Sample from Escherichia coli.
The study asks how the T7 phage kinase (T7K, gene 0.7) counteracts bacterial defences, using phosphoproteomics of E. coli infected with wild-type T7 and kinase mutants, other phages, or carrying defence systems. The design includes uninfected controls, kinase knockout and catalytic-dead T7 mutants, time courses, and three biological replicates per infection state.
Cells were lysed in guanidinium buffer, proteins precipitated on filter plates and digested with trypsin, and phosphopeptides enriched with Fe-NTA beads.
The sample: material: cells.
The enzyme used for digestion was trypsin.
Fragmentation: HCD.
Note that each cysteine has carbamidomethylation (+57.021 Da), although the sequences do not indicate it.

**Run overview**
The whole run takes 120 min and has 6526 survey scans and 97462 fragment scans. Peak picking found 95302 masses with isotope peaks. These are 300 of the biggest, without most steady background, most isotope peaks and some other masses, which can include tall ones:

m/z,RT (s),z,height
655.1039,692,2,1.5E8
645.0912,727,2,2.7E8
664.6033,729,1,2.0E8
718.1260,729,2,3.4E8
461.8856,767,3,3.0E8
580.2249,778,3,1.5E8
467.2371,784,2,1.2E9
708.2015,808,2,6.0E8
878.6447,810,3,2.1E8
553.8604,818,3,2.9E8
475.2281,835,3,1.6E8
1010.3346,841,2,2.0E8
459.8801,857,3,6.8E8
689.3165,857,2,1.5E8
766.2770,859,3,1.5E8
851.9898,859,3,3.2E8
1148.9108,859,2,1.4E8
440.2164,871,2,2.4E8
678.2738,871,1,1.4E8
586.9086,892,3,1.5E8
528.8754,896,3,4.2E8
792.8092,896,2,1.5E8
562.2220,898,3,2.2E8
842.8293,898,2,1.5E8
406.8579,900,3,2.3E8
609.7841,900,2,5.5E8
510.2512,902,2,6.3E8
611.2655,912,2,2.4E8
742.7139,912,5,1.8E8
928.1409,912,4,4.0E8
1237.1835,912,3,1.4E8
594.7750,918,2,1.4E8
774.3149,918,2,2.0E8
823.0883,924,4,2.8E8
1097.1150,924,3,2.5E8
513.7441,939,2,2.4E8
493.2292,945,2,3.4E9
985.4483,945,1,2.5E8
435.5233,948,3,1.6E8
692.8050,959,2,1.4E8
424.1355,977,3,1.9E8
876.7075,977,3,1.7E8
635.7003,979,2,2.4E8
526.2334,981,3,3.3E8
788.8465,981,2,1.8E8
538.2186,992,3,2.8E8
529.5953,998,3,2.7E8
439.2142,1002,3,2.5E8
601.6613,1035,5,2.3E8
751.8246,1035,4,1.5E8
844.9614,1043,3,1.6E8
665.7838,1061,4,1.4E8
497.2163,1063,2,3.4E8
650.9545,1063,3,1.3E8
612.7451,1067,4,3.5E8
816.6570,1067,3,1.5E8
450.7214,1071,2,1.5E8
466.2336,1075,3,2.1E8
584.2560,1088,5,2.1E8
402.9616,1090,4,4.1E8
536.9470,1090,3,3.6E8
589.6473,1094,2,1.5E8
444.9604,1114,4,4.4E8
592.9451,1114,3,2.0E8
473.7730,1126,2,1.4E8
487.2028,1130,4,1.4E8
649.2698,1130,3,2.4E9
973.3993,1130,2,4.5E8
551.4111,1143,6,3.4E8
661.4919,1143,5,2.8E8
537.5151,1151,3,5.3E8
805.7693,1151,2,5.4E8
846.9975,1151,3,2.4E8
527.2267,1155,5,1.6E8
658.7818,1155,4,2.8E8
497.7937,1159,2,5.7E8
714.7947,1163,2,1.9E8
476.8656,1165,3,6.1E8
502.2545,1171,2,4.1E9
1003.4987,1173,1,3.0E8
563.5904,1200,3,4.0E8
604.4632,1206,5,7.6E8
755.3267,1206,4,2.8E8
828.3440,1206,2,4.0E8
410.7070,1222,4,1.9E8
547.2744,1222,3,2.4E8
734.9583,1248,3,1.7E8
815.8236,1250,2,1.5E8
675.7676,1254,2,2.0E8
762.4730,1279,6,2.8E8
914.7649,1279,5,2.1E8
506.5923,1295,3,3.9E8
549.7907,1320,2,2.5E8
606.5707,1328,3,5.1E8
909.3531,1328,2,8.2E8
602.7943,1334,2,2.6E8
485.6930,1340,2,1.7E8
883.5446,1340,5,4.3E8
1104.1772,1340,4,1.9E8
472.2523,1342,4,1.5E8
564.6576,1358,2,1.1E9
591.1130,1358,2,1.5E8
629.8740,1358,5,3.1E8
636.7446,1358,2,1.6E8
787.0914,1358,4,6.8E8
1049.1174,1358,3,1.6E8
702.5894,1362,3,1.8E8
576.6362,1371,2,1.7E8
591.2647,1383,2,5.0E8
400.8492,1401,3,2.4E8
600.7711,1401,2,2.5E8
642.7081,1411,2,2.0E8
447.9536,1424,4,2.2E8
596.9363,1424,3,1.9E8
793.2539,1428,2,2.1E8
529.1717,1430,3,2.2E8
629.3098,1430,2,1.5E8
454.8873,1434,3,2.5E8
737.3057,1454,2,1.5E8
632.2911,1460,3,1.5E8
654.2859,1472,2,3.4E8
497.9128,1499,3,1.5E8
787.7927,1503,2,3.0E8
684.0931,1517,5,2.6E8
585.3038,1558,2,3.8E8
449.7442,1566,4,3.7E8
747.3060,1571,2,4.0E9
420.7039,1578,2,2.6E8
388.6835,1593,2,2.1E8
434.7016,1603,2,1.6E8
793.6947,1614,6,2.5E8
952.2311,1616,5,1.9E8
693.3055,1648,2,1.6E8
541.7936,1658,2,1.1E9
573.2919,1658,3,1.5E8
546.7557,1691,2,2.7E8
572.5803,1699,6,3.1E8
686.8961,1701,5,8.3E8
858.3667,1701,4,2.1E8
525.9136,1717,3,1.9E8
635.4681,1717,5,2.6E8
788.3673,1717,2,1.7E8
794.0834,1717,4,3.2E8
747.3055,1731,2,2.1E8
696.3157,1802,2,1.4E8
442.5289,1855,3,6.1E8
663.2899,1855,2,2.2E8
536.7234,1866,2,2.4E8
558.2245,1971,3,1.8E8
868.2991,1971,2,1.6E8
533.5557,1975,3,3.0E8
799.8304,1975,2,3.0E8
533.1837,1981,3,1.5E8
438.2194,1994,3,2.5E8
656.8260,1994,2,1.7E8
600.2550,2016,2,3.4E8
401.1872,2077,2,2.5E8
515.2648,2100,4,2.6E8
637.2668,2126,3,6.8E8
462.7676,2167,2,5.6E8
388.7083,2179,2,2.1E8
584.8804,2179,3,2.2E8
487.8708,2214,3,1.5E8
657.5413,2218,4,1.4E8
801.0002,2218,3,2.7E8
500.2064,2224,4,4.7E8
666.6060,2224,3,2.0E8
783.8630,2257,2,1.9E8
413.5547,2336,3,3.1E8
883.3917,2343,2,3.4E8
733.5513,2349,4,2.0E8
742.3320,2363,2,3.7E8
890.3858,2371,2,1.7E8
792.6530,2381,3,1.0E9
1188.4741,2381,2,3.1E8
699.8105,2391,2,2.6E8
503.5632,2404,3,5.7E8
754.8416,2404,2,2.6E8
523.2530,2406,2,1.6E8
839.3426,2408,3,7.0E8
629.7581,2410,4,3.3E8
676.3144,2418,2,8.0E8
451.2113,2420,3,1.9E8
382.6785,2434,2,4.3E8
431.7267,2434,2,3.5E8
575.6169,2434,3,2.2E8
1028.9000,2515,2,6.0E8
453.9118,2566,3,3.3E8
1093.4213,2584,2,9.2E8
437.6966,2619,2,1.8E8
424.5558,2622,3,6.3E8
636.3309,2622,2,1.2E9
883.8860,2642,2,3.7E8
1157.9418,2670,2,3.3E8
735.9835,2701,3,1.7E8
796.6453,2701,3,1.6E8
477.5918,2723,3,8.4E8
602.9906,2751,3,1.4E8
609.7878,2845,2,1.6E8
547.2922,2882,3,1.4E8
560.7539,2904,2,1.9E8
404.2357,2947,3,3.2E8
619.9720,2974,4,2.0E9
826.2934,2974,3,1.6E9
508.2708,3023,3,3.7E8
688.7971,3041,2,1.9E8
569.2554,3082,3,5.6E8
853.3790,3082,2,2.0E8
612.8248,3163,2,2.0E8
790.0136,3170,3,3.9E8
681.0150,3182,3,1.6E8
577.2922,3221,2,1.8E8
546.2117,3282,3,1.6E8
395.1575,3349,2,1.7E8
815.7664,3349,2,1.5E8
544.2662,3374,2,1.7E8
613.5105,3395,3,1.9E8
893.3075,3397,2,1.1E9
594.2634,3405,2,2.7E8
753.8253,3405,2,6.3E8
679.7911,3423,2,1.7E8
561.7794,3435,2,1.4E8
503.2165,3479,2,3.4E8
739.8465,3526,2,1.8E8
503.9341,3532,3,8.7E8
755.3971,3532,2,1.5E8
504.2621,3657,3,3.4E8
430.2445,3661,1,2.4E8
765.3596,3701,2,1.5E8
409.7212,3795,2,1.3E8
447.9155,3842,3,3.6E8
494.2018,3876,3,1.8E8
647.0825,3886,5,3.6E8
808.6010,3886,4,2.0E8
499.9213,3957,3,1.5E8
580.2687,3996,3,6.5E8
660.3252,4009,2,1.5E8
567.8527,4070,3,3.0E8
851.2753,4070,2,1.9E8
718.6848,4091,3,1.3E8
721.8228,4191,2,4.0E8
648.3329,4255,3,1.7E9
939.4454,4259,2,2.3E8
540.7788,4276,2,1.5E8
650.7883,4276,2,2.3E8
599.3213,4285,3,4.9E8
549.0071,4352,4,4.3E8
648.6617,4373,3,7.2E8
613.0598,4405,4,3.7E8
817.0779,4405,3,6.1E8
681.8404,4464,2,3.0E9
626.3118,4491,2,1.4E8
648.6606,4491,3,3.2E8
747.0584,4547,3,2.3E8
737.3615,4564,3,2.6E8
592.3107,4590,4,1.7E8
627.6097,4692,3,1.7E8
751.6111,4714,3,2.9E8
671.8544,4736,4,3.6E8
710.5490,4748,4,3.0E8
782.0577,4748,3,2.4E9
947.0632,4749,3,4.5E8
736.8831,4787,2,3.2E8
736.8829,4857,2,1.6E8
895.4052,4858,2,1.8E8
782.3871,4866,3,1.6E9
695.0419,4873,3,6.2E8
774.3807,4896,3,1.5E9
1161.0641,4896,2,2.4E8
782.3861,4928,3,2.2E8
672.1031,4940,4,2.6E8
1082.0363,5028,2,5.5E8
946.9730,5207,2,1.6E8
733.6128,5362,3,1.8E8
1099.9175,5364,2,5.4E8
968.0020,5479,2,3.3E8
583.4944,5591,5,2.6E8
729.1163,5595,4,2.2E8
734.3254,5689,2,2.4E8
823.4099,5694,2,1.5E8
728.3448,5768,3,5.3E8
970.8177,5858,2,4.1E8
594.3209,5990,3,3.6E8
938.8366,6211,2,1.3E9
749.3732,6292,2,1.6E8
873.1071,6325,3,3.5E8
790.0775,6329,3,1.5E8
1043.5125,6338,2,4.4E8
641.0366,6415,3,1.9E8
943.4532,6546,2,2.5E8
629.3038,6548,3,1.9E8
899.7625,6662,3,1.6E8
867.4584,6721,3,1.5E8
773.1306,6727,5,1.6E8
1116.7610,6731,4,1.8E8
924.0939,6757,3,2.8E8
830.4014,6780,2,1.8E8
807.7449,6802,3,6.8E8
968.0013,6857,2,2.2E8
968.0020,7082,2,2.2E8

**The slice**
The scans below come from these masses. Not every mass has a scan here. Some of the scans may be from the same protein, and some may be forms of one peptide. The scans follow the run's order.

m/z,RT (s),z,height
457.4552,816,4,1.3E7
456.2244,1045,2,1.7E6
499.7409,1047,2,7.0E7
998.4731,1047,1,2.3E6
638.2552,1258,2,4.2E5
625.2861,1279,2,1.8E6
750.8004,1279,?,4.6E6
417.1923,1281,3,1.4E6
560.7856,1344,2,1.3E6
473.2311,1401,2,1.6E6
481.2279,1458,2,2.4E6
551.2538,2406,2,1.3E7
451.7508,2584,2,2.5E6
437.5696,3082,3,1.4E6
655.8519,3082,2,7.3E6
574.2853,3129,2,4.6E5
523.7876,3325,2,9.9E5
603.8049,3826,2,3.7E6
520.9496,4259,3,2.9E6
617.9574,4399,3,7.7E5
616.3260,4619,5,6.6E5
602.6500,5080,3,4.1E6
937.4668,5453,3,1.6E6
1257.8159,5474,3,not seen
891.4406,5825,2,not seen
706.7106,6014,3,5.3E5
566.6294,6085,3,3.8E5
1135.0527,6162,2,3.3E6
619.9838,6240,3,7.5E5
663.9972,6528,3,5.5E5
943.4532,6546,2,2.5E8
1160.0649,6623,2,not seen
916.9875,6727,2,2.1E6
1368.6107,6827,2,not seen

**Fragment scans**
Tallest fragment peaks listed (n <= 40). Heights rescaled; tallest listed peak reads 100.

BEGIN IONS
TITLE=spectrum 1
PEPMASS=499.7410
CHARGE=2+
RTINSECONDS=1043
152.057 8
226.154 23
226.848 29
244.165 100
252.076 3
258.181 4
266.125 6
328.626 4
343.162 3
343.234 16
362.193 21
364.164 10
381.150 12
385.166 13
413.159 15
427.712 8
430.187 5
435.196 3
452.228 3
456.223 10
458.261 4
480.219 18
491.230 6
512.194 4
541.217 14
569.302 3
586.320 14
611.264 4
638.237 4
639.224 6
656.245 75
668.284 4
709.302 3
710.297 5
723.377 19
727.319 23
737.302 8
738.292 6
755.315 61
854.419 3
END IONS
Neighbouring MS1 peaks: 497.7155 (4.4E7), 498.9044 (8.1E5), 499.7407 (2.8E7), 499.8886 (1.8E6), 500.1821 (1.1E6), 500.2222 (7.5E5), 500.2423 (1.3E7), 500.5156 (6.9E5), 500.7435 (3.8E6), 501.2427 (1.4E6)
Peak labels: y2 at 244.17; b6 at 656.25; b7 at 755.32; a7 at 727.32; y2-H2O at 226.15; y6²⁺ at 362.19; y6 at 723.38; HQDV internal at 480.22; y3 at 343.23; b4 at 413.16; y5 at 586.32; b5 at 541.22; a4 at 385.17; HQD internal at 381.15; y8²⁺ at 456.22; y7²⁺ at 427.71; b7-H2O at 737.30; b7-NH3 at 738.29; b6-NH3 at 639.22; HQ internal at 266.13; precursor-NH3²⁺ at 491.23; b6²⁺ at 328.63; b6-H2O at 638.24; MHQD internal at 512.19; y4 at 458.26; y7 at 854.42; QDV internal at 343.16
Sequence: SGMHQDVPK
Confidence: very strong, 99%

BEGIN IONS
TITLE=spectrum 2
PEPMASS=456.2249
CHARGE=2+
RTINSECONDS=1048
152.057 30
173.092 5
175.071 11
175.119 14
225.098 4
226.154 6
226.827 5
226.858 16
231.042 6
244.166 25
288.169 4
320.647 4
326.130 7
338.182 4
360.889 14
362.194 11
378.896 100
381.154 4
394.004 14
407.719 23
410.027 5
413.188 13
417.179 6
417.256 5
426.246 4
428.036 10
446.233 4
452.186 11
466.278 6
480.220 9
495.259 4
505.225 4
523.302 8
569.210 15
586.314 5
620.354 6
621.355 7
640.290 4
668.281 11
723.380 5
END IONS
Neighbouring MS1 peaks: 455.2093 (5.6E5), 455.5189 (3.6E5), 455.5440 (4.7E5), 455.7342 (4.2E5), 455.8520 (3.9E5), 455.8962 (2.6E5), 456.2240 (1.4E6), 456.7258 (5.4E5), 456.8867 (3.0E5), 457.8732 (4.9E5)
Compared with scan 1, this peptide measures about 87.03 Da lighter. Shared peaks include that scan's y2, y5, y6 and y6²⁺. Shifted by that mass: scan 1's b4 to 326.13 (b3 here), b6 to 569.21 (b5 here), b7 to 668.28 (b6 here).
Peak labels: y2 at 244.17; b5 at 569.21; b6 at 668.28; y6²⁺ at 362.19; b3 at 326.13; y2-H2O at 226.15; y5 at 586.31; y6 at 723.38; a6 at 640.29
Sequence: GMHQDVPK
Confidence: strong, 95%

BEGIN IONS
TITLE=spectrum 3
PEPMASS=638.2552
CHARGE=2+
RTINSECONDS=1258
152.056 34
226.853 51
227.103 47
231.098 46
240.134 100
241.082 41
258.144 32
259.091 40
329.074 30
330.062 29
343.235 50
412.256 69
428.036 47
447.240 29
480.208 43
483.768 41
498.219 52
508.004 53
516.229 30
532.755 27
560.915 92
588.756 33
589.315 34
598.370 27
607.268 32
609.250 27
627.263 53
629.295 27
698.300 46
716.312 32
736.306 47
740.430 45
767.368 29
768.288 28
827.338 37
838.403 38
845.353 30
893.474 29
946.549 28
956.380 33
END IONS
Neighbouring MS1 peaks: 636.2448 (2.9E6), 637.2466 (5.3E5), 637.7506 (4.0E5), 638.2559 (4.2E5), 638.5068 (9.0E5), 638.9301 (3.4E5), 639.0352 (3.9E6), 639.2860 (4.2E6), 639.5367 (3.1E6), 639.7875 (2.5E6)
Peak labels: no assignments
Sequence: unassigned

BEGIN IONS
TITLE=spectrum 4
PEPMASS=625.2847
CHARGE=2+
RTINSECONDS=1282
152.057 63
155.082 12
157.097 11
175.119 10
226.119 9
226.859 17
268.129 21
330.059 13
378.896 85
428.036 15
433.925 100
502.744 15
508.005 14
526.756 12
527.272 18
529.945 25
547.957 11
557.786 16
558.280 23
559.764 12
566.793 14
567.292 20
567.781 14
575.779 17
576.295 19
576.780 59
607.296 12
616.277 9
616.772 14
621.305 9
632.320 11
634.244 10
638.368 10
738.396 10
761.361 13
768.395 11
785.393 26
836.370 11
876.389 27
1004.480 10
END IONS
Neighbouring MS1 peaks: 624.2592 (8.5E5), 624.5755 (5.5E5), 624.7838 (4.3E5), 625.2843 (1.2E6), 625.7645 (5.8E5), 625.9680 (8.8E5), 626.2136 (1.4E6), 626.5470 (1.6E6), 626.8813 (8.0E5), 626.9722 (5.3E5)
Peak labels: y8 at 876.39; y9²⁺ at 502.74; precursor-NH3²⁺ at 616.77; y7 at 761.36; y10²⁺ at 559.76; y6 at 632.32; y9 at 1004.48; precursor-H2O²⁺ at 616.28
Sequence: MNKDEAGGNWK
Confidence: strong, 90%

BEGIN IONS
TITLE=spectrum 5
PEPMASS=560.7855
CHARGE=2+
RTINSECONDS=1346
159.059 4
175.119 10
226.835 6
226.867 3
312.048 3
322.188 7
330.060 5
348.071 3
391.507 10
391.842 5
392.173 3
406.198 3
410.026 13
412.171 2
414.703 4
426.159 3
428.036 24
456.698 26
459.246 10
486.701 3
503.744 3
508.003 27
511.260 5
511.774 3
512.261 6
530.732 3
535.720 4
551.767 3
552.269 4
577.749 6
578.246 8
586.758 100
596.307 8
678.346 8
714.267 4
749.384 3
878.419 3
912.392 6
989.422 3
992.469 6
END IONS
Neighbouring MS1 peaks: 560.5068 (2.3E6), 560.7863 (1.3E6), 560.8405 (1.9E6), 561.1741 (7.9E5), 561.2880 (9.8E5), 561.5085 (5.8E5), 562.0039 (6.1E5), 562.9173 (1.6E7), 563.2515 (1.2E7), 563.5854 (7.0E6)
Peak labels: y6 at 678.35; y9 at 992.47; precursor-NH3²⁺ at 552.27; b8-NH3²⁺ at 414.70; y3-NH3 at 406.20; y7 at 749.38; y8 at 878.42
Sequence: KNEAPASFEK
Confidence: strong, 90%

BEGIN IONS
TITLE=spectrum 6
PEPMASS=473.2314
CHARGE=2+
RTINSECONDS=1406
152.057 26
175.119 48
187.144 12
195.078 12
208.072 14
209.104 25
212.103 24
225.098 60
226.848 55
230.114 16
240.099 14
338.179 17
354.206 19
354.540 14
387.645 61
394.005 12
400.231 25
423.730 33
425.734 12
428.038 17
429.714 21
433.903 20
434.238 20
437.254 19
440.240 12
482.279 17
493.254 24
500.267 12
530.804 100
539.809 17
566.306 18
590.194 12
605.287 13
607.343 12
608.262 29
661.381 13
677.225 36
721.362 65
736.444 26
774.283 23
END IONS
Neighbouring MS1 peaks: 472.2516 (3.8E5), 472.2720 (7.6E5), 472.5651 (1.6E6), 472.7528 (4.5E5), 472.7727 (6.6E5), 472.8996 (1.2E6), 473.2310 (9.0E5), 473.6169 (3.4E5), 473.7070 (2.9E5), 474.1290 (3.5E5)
Peak labels: y6 at 721.36; b2 at 225.10; y1 at 175.12; y4 at 493.25; y7²⁺ at 429.71; b3 at 338.18
Sequence: SHLDNGFR
Confidence: very strong, 98%

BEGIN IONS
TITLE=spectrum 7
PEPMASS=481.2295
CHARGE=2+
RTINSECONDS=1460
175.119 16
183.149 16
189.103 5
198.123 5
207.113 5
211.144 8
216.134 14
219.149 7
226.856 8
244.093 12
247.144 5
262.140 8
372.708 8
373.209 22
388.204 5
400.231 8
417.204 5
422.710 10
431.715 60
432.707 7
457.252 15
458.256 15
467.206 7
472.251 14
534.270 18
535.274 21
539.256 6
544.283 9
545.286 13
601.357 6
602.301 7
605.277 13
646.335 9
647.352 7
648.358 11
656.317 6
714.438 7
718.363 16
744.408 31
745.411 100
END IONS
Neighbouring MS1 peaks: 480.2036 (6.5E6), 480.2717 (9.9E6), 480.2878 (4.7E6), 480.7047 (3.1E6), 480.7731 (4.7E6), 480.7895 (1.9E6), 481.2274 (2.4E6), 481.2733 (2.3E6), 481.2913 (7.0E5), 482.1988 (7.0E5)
Peak labels: y6 at 718.36; y5 at 605.28; b2 at 244.09; y2 at 262.14
Sequence: DQIDEVDK
Confidence: strong, 90%

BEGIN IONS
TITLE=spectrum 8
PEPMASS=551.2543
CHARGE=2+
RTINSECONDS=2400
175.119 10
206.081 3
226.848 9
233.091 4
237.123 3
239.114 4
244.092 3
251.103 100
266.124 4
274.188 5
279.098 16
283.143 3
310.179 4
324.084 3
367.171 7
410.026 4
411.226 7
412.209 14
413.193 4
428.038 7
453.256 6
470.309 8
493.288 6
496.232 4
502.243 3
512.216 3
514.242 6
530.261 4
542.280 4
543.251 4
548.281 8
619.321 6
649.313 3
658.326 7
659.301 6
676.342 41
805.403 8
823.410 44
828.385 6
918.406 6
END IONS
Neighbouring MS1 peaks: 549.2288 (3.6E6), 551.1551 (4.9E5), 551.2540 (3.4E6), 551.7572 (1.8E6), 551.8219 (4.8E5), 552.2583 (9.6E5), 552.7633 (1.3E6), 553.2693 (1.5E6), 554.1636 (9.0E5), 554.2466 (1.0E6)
Peak labels: a2 at 251.10; y7 at 823.41; y6 at 676.34; b2 at 279.10; y7²⁺ at 412.21; y4 at 548.28; y7-H2O at 805.40; y6-H2O at 658.33; GAHT internal at 367.17; y3 at 411.23; y5 at 619.32; GAH internal at 266.12; FGAH internal at 413.19; y2 at 310.18; HT internal at 239.11
Sequence: DYFGAHTYK
Confidence: very strong, 99%

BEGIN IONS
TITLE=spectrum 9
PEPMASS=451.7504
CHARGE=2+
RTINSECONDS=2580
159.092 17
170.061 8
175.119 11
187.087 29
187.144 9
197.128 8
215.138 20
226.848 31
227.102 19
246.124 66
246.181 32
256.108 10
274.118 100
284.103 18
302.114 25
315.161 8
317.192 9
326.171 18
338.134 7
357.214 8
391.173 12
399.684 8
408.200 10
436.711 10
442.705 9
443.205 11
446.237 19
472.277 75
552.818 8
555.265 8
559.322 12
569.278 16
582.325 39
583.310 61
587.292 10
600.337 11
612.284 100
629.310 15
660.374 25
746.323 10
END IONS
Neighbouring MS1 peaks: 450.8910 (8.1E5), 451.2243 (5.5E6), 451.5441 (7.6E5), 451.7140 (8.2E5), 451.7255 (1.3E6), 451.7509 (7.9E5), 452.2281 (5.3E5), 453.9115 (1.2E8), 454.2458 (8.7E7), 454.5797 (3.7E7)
Peak labels: y6 at 660.37; a2 at 215.14; y4 at 446.24; b3-H2O at 326.17; y5 at 559.32; y1 at 175.12; y3 at 317.19
Sequence: EITLEAAR
Confidence: strong, 90%

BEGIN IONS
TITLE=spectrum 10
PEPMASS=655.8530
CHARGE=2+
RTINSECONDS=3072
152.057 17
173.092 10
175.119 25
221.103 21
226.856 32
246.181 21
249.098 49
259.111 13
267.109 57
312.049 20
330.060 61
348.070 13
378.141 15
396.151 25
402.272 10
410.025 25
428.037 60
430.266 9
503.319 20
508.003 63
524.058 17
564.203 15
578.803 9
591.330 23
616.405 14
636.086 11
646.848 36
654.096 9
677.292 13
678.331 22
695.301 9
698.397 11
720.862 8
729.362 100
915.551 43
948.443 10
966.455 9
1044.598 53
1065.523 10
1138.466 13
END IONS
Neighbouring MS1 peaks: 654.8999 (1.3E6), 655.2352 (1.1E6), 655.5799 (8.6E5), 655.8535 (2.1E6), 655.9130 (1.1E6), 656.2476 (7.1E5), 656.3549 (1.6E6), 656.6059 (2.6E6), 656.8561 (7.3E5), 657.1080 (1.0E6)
Peak labels: b2 at 267.11; y10 at 1044.60; b2-H2O at 249.10; y9 at 915.55; precursor-H2O²⁺ at 646.85; b3 at 396.15; y11²⁺ at 591.33; y2 at 246.18; y5 at 503.32; b5-H2O at 564.20; b3-H2O at 378.14; y6 at 616.41; b6-H2O at 677.29; b9-H2O at 948.44; b10 at 1065.52; y4 at 402.27; b6 at 695.30; b9 at 966.46
Sequence: EHEGEIITGVVK
Confidence: very strong, 99%

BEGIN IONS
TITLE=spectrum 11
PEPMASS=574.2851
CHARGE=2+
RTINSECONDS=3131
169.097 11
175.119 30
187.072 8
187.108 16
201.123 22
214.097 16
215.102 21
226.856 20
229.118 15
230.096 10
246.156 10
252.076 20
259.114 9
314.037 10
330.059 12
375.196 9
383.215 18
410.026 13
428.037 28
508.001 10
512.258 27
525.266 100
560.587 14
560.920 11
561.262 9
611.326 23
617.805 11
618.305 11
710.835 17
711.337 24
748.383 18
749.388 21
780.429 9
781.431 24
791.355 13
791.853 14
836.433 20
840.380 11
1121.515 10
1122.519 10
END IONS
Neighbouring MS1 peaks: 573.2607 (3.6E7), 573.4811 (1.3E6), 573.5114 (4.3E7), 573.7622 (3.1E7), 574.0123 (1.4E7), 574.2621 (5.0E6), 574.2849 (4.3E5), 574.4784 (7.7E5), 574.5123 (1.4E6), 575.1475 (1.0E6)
Peak labels: y1 at 175.12; a2 at 201.12; b2 at 229.12; y2 at 246.16; y3 at 375.20
Sequence: EVDVSDKEAR
Confidence: strong, 90%
Likely also present: VDLDGNPCGELDEQHVEHAR, 4+, precursor 573.26. Ions: b2 at 215.10; y3 at 383.22; y4 at 512.26; y5 at 611.33; y6 at 748.38

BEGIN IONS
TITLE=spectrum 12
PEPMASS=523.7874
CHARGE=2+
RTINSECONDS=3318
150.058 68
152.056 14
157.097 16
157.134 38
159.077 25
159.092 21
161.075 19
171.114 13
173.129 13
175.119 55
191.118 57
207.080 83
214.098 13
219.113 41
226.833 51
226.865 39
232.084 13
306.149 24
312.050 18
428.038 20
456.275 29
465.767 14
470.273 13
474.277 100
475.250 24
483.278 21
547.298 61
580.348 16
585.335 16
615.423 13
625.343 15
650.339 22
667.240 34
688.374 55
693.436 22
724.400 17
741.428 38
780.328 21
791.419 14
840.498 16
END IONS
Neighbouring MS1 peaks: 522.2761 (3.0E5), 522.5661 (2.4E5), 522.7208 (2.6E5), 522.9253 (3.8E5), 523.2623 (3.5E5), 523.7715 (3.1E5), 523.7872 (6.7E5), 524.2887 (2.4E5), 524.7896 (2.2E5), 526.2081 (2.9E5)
Peak labels: y2 at 207.08; y1 at 150.06; b7 at 741.43; y3 at 306.15; b7-NH3 at 724.40; b8 at 840.50; b5 at 585.34
Sequence: SKQQIGVVGM
Confidence: moderate, 75%

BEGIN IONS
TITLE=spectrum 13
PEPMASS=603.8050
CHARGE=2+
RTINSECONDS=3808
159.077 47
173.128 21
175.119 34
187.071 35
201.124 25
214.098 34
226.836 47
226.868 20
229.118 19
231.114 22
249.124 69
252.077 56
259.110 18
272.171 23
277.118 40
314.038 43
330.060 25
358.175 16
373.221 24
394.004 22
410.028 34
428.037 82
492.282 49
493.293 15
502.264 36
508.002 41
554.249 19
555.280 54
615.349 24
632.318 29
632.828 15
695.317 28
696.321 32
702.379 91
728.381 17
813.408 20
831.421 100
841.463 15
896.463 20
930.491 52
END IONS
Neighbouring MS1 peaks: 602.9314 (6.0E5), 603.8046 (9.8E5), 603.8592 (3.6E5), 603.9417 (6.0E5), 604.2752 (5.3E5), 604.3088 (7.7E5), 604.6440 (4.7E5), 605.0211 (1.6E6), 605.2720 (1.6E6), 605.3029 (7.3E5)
Peak labels: y7 at 831.42; y6 at 702.38; a2 at 249.12; y8 at 930.49; b2 at 277.12; y4 at 502.26; y1 at 175.12; y3 at 373.22; y5 at 615.35; y2 at 272.17; y7-H2O at 813.41; b2-H2O at 259.11; b3-H2O at 358.18
Sequence: EFVESLETPR
Confidence: very strong, 99%

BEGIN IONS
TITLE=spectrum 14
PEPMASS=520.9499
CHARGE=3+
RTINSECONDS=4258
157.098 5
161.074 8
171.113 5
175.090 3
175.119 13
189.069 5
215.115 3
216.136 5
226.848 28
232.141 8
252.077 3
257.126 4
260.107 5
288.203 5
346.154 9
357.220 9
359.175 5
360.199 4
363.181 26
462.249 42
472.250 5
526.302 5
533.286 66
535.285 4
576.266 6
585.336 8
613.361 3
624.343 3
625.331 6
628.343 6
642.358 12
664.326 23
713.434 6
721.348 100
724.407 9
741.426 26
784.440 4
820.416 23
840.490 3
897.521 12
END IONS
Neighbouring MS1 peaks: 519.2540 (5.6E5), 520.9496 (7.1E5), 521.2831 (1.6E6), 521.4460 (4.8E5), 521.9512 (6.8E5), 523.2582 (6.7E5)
Peak labels: y7 at 721.35; y5 at 533.29; y4 at 462.25; y3 at 363.18; b7 at 741.43; y6 at 664.33; y8 at 820.42; y1 at 175.12; b6 at 642.36; b9 at 897.52; y3-NH3 at 346.15; y2 at 232.14; b5 at 585.34; GM-CO internal at 161.07; a7 at 713.43; b6-NH3 at 625.33; GMA internal at 260.11; IG internal at 171.11; GV internal at 157.10; b2 at 216.14; GM internal at 189.07; VGMA internal at 359.18; b4 at 472.25; QQ internal at 257.13; b8 at 840.49; b6-H2O at 624.34; y2-NH3 at 215.12
Sequence: SKQQIGVVGMAVMGR
Confidence: very strong, 99%

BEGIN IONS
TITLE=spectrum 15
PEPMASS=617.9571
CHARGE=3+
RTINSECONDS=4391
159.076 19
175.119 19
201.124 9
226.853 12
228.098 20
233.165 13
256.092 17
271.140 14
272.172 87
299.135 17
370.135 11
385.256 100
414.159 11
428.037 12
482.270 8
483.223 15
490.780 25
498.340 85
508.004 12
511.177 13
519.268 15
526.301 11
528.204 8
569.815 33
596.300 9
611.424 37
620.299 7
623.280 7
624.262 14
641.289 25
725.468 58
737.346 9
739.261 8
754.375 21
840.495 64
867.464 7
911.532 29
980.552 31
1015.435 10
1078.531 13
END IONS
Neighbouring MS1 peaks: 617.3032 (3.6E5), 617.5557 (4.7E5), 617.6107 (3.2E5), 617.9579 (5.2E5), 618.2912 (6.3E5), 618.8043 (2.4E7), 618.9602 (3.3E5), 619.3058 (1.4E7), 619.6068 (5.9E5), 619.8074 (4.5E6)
Peak labels: a2 at 233.17; y8 at 1015.44
Sequence: FLQWYVSEQHEEEK
Confidence: weak, 55%

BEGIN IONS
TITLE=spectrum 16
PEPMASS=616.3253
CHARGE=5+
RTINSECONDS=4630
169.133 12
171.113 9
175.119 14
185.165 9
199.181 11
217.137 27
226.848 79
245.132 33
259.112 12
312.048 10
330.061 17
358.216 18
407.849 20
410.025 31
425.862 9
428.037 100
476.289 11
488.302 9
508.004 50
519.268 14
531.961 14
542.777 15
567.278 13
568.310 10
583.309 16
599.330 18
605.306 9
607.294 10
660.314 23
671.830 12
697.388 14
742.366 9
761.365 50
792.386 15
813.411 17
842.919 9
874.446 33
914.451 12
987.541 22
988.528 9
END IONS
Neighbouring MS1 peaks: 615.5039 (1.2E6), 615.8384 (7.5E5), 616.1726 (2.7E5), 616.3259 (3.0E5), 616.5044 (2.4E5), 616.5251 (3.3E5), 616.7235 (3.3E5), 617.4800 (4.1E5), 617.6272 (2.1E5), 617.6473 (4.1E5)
Peak labels: y12²⁺ at 599.33; y8 at 813.41; b13²⁺ at 792.39; y11²⁺ at 542.78; y14²⁺ at 697.39; y9 at 914.45; b14²⁺ at 842.92; y7 at 742.37; y6 at 605.31; b17-H2O²⁺ at 988.53
Sequence: ACELIHQLPHQQQTPVIAVTAHAMAGQK
Confidence: strong, 90%

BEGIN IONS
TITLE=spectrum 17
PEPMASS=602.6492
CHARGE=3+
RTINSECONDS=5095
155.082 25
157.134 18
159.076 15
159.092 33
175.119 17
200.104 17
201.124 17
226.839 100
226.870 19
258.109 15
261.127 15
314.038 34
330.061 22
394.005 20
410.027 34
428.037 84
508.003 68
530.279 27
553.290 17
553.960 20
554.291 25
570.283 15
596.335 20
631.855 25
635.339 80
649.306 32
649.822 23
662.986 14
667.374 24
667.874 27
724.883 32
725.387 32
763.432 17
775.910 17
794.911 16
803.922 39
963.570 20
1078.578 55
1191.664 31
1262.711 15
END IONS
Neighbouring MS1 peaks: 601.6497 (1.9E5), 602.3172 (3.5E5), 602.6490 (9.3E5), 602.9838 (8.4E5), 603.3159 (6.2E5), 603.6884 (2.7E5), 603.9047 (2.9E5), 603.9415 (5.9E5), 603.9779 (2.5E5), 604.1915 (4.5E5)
Peak labels: y5 at 635.34; y9 at 1078.58; y15²⁺ at 803.92; y13²⁺ M+1 at 725.39; y13²⁺ at 724.88; y10 at 1191.66; y12²⁺ M+1 at 667.87; y11²⁺ at 631.86; y12²⁺ at 667.37; y10²⁺ at 596.34; y6 at 763.43; b3 at 200.10; y15-H2O²⁺ at 794.91; DAA internal at 258.11; y11 at 1262.71
Sequence: AGAGTDAAIDSLKPYLDK
Confidence: very strong, 99%

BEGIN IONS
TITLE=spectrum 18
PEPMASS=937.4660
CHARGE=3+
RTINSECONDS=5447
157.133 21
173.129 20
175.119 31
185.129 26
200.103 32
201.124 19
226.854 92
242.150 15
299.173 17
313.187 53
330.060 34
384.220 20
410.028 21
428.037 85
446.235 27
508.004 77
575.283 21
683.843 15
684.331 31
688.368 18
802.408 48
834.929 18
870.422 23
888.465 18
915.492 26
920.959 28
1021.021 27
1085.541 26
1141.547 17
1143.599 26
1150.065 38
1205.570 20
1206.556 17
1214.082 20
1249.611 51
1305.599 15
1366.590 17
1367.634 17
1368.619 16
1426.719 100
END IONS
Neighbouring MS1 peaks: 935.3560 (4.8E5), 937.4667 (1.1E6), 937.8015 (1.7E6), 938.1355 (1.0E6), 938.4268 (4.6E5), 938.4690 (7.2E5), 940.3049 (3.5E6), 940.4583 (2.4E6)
Peak labels: y13 at 1426.72; b3 at 313.19; y23²⁺ at 1249.61; y7 at 802.41; y21²⁺ at 1150.07; AQ internal at 200.10; b13-NH3²⁺ at 684.33; y1 at 175.12; y17²⁺ at 920.96; y19²⁺ at 1021.02; y4 at 446.24; y8 at 915.49; y10 at 1143.60; y20²⁺ at 1085.54; b2 at 185.13; a2 at 157.13; y5 at 575.28; y22-NH3²⁺ at 1205.57; y22²⁺ at 1214.08; b4 at 384.22; SL-CO internal at 173.13; SL internal at 201.12; y6 at 688.37; y15²⁺ at 834.93; b13-NH3 at 1367.63; y21-NH3²⁺ at 1141.55; b13-H2O²⁺ at 683.84
Sequence: IAQAQEESLGDNKPADDLLNLEGVDR
Confidence: very strong, 99%

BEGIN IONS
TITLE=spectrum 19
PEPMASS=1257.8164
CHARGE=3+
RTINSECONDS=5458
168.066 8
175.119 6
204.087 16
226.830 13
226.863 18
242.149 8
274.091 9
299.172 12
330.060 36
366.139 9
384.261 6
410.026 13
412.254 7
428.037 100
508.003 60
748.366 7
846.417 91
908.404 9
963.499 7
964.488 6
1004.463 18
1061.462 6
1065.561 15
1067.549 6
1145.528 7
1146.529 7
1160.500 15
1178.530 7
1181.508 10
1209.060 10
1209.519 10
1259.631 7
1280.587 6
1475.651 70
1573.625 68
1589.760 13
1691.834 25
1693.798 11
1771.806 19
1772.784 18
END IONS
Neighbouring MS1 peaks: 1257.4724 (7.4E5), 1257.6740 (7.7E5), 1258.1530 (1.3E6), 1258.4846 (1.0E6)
Peak labels: no assignments
Sequence: not identified

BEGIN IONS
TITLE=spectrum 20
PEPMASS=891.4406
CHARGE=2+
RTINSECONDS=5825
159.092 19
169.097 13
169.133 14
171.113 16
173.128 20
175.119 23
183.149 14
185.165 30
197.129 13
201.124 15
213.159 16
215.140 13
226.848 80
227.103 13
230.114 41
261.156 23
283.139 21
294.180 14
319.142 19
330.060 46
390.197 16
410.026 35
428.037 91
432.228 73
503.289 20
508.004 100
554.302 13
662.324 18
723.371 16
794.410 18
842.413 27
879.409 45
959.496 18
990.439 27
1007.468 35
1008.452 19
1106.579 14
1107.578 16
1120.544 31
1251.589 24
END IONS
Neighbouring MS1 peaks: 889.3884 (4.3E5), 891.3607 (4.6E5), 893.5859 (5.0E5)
Peak labels: y4 at 432.23; y9 at 879.41; y10 at 1007.47; y11 at 1120.54; a2 at 185.17; y10-NH3 at 990.44; y12 at 1251.59; NGF internal at 319.14; b6 at 662.32; b2 at 213.16
Sequence: VINGFMIQGGGFEPGMK
Confidence: strong, 90%

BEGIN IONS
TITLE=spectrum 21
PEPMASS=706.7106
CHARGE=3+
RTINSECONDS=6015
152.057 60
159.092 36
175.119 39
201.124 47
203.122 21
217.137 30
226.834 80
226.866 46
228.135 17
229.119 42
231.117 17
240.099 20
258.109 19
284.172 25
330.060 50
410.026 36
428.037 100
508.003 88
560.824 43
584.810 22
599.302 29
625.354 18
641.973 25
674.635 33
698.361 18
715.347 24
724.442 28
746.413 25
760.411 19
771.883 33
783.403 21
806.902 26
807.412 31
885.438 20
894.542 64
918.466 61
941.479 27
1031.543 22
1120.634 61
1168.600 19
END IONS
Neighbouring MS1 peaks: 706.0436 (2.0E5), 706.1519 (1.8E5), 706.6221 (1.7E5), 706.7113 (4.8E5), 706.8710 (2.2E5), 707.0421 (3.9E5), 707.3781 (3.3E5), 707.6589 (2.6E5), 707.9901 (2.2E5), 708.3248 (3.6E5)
Peak labels: y8 at 894.54; y10 at 1120.63; a2 at 201.12; y10²⁺ at 560.82; b2 at 229.12; b5 at 599.30; y6 at 724.44; y2 at 284.17; y14²⁺ at 760.41; b6 at 698.36
Sequence: VEEQLVGENPEGLVDLIHK
Confidence: strong, 90%

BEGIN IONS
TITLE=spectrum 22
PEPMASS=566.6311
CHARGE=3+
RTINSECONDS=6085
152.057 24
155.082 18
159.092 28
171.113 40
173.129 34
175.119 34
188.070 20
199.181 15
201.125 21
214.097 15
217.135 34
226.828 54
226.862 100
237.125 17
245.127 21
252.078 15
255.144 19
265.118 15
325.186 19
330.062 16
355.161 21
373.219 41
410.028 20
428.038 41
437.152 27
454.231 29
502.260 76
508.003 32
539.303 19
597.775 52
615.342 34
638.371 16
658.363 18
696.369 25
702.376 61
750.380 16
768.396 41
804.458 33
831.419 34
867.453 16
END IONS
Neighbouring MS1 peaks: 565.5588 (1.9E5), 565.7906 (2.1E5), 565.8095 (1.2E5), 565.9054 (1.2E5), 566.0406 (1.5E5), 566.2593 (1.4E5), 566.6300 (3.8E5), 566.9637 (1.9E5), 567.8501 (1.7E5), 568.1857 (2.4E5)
Against scan 13, this peptide measures about 491.28 Da heavier. The peaks in common include that scan's y1, y3, y4, y5, y6 and y7. Shifted by that mass: scan 13's b2 to 768.40 (b6 here).
Peak labels: y4 at 502.26; y6 at 702.38; b6 at 768.40; y3 at 373.22; y5 at 615.34; y7 at 831.42; y1 at 175.12; y2-NH3 at 255.14; a2 at 237.13; b7 at 867.45; b6-H2O at 750.38; b2 at 265.12
Sequence: YTVKEFVESLETPR
Confidence: very strong, 99%

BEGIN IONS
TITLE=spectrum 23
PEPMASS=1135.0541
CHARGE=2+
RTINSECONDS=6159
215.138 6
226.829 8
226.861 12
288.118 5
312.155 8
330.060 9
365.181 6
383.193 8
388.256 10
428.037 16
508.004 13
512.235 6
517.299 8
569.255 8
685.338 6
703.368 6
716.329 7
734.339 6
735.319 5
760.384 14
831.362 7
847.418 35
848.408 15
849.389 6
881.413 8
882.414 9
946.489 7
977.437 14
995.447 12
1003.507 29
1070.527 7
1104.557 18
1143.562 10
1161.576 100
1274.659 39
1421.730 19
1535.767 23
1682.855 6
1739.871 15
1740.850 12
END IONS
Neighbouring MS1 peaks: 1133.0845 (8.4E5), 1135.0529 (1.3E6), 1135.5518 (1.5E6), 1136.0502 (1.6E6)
Peak labels: y13 at 1161.58; y14 at 1274.66; y9 at 847.42; y11 at 1003.51; y16 at 1535.77; y15 at 1421.73; y12 at 1104.56; y18 at 1739.87; y8 at 760.38; b9-H2O at 977.44; b9 at 995.45; y4 at 388.26; y13-H2O at 1143.56; y5 at 517.30; b4-H2O at 383.19; b6-H2O at 569.26; b3-H2O at 312.16; y22²⁺ at 1070.53; y10 at 946.49; b7-H2O at 716.33; b8-NH3 at 831.36; b5-H2O at 512.24; y17 at 1682.86; y7 at 703.37; a2 at 215.14; b7 at 734.34; SAE internal at 288.12
Sequence: ELSAEGFNFIGTGVSGGEEGALK
Confidence: very strong, 99%

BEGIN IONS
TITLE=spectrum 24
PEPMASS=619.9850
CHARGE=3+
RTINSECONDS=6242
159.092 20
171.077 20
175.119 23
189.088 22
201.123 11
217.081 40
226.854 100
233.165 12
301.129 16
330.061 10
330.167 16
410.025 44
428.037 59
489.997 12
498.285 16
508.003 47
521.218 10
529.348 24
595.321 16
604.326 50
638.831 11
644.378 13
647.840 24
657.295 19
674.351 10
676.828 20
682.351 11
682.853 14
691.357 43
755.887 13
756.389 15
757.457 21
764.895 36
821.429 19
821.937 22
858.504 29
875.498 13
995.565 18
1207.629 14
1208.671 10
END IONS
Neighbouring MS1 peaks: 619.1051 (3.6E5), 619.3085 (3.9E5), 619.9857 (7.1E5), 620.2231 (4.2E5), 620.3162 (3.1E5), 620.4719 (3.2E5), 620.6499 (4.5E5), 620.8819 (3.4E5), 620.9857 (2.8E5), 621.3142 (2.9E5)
Peak labels: y11²⁺ at 604.33; y13²⁺ at 691.36; b2 at 217.08; y14²⁺ at 764.90; y8 at 858.50; y5 at 529.35; y12²⁺ at 647.84; y1 at 175.12; a2 at 189.09; y15²⁺ M+1 at 821.94; y7 at 757.46; y15²⁺ at 821.43; y9 at 995.57; y11-H2O²⁺ at 595.32; b3 at 330.17; y9²⁺ at 498.29; y14-H2O²⁺ M+1 at 756.39; y11 at 1207.63; y13-H2O²⁺ M+1 at 682.85; y6 at 644.38; y14-H2O²⁺ at 755.89; y12-H2O²⁺ at 638.83; y13-H2O²⁺ at 682.35
Sequence: TDLFSSPDHTLDALGLR
Confidence: very strong, 99%

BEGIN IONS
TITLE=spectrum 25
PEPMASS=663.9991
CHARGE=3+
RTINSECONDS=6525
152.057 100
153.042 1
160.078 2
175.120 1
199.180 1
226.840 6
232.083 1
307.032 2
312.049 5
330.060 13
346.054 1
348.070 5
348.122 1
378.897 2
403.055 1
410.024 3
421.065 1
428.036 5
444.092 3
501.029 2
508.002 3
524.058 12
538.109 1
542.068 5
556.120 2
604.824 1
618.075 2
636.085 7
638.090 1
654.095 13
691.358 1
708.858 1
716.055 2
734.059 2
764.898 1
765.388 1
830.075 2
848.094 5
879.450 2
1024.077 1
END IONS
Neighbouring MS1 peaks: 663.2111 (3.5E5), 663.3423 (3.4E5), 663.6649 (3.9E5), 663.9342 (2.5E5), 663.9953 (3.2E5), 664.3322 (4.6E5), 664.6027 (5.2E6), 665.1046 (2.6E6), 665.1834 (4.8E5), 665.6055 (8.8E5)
Peak labels: y14²⁺ at 764.90; y13²⁺ at 691.36; y1 at 175.12; b3 at 348.12
Sequence: MTDLFSSPDHTLDALGLR isolated at M+1
Confidence: weak, 60%

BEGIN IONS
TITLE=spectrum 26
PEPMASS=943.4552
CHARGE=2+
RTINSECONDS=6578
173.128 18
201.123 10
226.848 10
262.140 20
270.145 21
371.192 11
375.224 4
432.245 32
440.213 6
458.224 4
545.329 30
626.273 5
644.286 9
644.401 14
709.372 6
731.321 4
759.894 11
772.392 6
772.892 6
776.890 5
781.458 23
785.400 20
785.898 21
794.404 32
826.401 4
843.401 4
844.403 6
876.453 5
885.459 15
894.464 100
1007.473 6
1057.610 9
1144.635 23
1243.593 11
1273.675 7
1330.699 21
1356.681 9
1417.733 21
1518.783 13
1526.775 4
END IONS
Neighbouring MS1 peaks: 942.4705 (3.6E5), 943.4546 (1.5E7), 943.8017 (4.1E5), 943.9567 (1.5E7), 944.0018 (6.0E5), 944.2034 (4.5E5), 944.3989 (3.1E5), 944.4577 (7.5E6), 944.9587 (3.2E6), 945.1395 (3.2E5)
Peak labels: precursor-H3PO4²⁺ at 894.46; y2 at 262.14; DAAI internal at 371.19; y3 at 375.22; b10 at 843.40
Sequence: AGAGTDAAIDSLKPY(ph)LDK
Confidence: very weak, 30%
Other contenders: AGAGTDAAIDS(ph)LKPYLDK (very weak, 20%)

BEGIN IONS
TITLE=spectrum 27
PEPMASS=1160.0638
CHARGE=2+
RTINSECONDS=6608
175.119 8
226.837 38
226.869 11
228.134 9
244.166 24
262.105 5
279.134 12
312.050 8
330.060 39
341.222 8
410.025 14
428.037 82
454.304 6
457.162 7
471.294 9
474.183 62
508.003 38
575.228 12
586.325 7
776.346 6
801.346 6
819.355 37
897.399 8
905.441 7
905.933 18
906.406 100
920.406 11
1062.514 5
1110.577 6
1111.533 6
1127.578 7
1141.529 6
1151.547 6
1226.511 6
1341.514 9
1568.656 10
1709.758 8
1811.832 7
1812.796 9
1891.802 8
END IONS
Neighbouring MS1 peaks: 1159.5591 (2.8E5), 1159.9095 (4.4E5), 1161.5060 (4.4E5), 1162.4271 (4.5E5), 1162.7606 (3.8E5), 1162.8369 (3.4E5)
Peak labels: y4 at 474.18; y7 at 819.36; y5 at 575.23; y8 at 920.41; b2 at 228.13; b3 at 341.22; y4-NH3 at 457.16; b10 at 1127.58; y7-H2O at 801.35; b4 at 454.30; y2 at 262.11
Sequence: VQILLSDNEDASLTPFTPDNE isolated at M+1
Confidence: strong, 90%

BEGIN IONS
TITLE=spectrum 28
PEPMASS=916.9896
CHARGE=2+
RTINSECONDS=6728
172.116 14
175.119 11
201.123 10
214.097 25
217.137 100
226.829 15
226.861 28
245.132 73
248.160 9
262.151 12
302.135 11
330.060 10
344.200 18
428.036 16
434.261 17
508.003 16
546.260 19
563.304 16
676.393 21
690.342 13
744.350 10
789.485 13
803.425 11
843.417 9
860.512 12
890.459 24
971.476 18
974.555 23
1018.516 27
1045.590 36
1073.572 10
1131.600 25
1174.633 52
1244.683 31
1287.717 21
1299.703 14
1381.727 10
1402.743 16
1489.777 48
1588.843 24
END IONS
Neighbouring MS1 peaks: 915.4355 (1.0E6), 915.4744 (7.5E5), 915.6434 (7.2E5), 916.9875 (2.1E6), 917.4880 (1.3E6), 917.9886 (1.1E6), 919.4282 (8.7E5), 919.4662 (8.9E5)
Peak labels: a2 at 217.14; b2 at 245.13; y11 at 1174.63; y14 at 1489.78; y10 at 1045.59; y15 at 1588.84; y9 at 974.56; y6 at 676.39; y12 at 1287.72; b5 at 546.26; b3 at 344.20; y4 at 434.26; y5 at 563.30; y13 at 1402.74; y8 at 860.51; VSD internal at 302.14; VT internal at 201.12; y2 at 248.16
Sequence: MIVSDIEANALLESVTK
Confidence: very strong, 99%

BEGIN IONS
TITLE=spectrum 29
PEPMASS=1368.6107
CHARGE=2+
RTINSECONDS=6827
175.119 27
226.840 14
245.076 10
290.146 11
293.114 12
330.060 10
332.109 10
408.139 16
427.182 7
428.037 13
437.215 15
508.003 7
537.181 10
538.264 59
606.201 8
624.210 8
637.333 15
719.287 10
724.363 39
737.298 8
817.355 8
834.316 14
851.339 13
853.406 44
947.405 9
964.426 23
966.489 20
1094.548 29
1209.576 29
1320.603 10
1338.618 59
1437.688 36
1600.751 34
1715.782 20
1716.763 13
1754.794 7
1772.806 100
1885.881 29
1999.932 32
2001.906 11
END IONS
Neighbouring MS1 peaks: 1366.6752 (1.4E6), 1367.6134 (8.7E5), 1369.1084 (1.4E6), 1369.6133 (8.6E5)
Peak labels: y15 at 1772.81; y11 at 1338.62; y4 at 538.26; y7 at 853.41; y6 at 724.36; y12 at 1437.69; y13 at 1600.75; y17 at 1999.93; y9 at 1094.55; y16 at 1885.88; y10 at 1209.58; y1 at 175.12; b8 at 964.43; y14 at 1715.78; y8 at 966.49; b3 at 408.14; y3 at 437.22; y5 at 637.33; b7-NH3 at 834.32; b7 at 851.34; b2 at 293.11; y2 at 290.15; b4 at 537.18; b6-H2O at 719.29; ED internal at 245.08; DES internal at 332.11; y11-H2O at 1320.60; b8-NH3 at 947.41; b5 at 624.21; b6 at 737.30; b5-H2O at 606.20; y15-H2O at 1754.79
Sequence: YEDESLNLGDYVEDQIESVTFDR
Confidence: very strong, 99%

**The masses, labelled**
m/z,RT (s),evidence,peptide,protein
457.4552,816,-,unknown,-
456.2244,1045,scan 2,GMHQDVPK,ppiB
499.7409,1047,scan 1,SGMHQDVPK,ppiB
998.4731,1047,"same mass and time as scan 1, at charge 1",SGMHQDVPK,ppiB
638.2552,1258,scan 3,unknown,-
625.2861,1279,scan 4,MNKDEAGGNWK,yjbJ
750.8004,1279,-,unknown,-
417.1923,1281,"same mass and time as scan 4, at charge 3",MNKDEAGGNWK,yjbJ
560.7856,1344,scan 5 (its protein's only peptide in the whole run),KNEAPASFEK,xseB (rests on one peptide)
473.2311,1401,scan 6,SHLDNGFR,rlmG
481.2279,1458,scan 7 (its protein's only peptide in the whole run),DQIDEVDK,tyrA (rests on one peptide)
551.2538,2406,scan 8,DYFGAHTYK,gnd
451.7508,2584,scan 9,EITLEAAR,nusA
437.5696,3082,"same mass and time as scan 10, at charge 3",EHEGEIITGVVK,nusA
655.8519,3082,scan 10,EHEGEIITGVVK,nusA
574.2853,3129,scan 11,EVDVSDKEAR,mnmC
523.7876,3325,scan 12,SKQQIGVVGM (uncertain),"gnd, if the peptide is right"
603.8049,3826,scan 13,EFVESLETPR,gnd
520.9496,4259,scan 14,SKQQIGVVGMAVMGR,gnd
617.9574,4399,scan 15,FLQWYVSEQHEEEK (uncertain),"ftnA, if the peptide is right"
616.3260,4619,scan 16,ACELIHQLPHQQQTPVIAVTAHAMAGQK,barA
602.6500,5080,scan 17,AGAGTDAAIDSLKPYLDK,gnd
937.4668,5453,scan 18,IAQAQEESLGDNKPADDLLNLEGVDR,nusA
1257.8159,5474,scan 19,unknown,-
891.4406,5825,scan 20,VINGFMIQGGGFEPGMK,ppiB
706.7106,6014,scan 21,VEEQLVGENPEGLVDLIHK,barA
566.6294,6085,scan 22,YTVKEFVESLETPR,gnd
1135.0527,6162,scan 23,ELSAEGFNFIGTGVSGGEEGALK,gnd
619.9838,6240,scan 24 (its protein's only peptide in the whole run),TDLFSSPDHTLDALGLR,tusA (rests on one peptide)
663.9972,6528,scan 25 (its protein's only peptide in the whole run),MTDLFSSPDHTLDALGLR isolated at M+1 (uncertain),"tusA, if the peptide is right (rests on one peptide)"
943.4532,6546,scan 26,AGAGTDAAIDSLKPY(ph)LDK (only a guess),"gnd, if the peptide is right"
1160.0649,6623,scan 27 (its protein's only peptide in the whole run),VQILLSDNEDASLTPFTPDNE isolated at M+1,xseB (rests on one peptide)
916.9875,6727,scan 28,MIVSDIEANALLESVTK,-
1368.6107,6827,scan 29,YEDESLNLGDYVEDQIESVTFDR,nusA

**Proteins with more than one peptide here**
- Scans 1, 2 and 20: 3 peptides of Peptidyl-prolyl cis-trans isomerase B (ppiB, P23869). These scans cover residues 44-60 and 144-152 of its 164 residues.
- Scans 5 and 27: 2 peptides of Exodeoxyribonuclease 7 small subunit (xseB, P0A8H1). These scans cover residues 4-13 and 60-80 of its 80 residues.
- Scans 8, 13, 14, 17, 22 and 23: 6 peptides of 6-phosphogluconate dehydrogenase, decarboxylating (gnd, P00350). These scans cover residues 2-16, 55-68, 76-93, 114-136 and 446-454 of its 468 residues. Scans 12 and 26 may belong here too.
- Scans 9, 10, 18 and 29: 4 peptides of Transcription termination/antitermination protein NusA (nusA, P0AFF8). These scans cover residues 74-104, 132-143 and 417-442 of its 495 residues.
- Scans 16 and 21: 2 peptides of Signal transduction histidine-protein kinase BarA (barA, P0AEC7). These scans cover residues 729-756 and 844-862 of its 918 residues.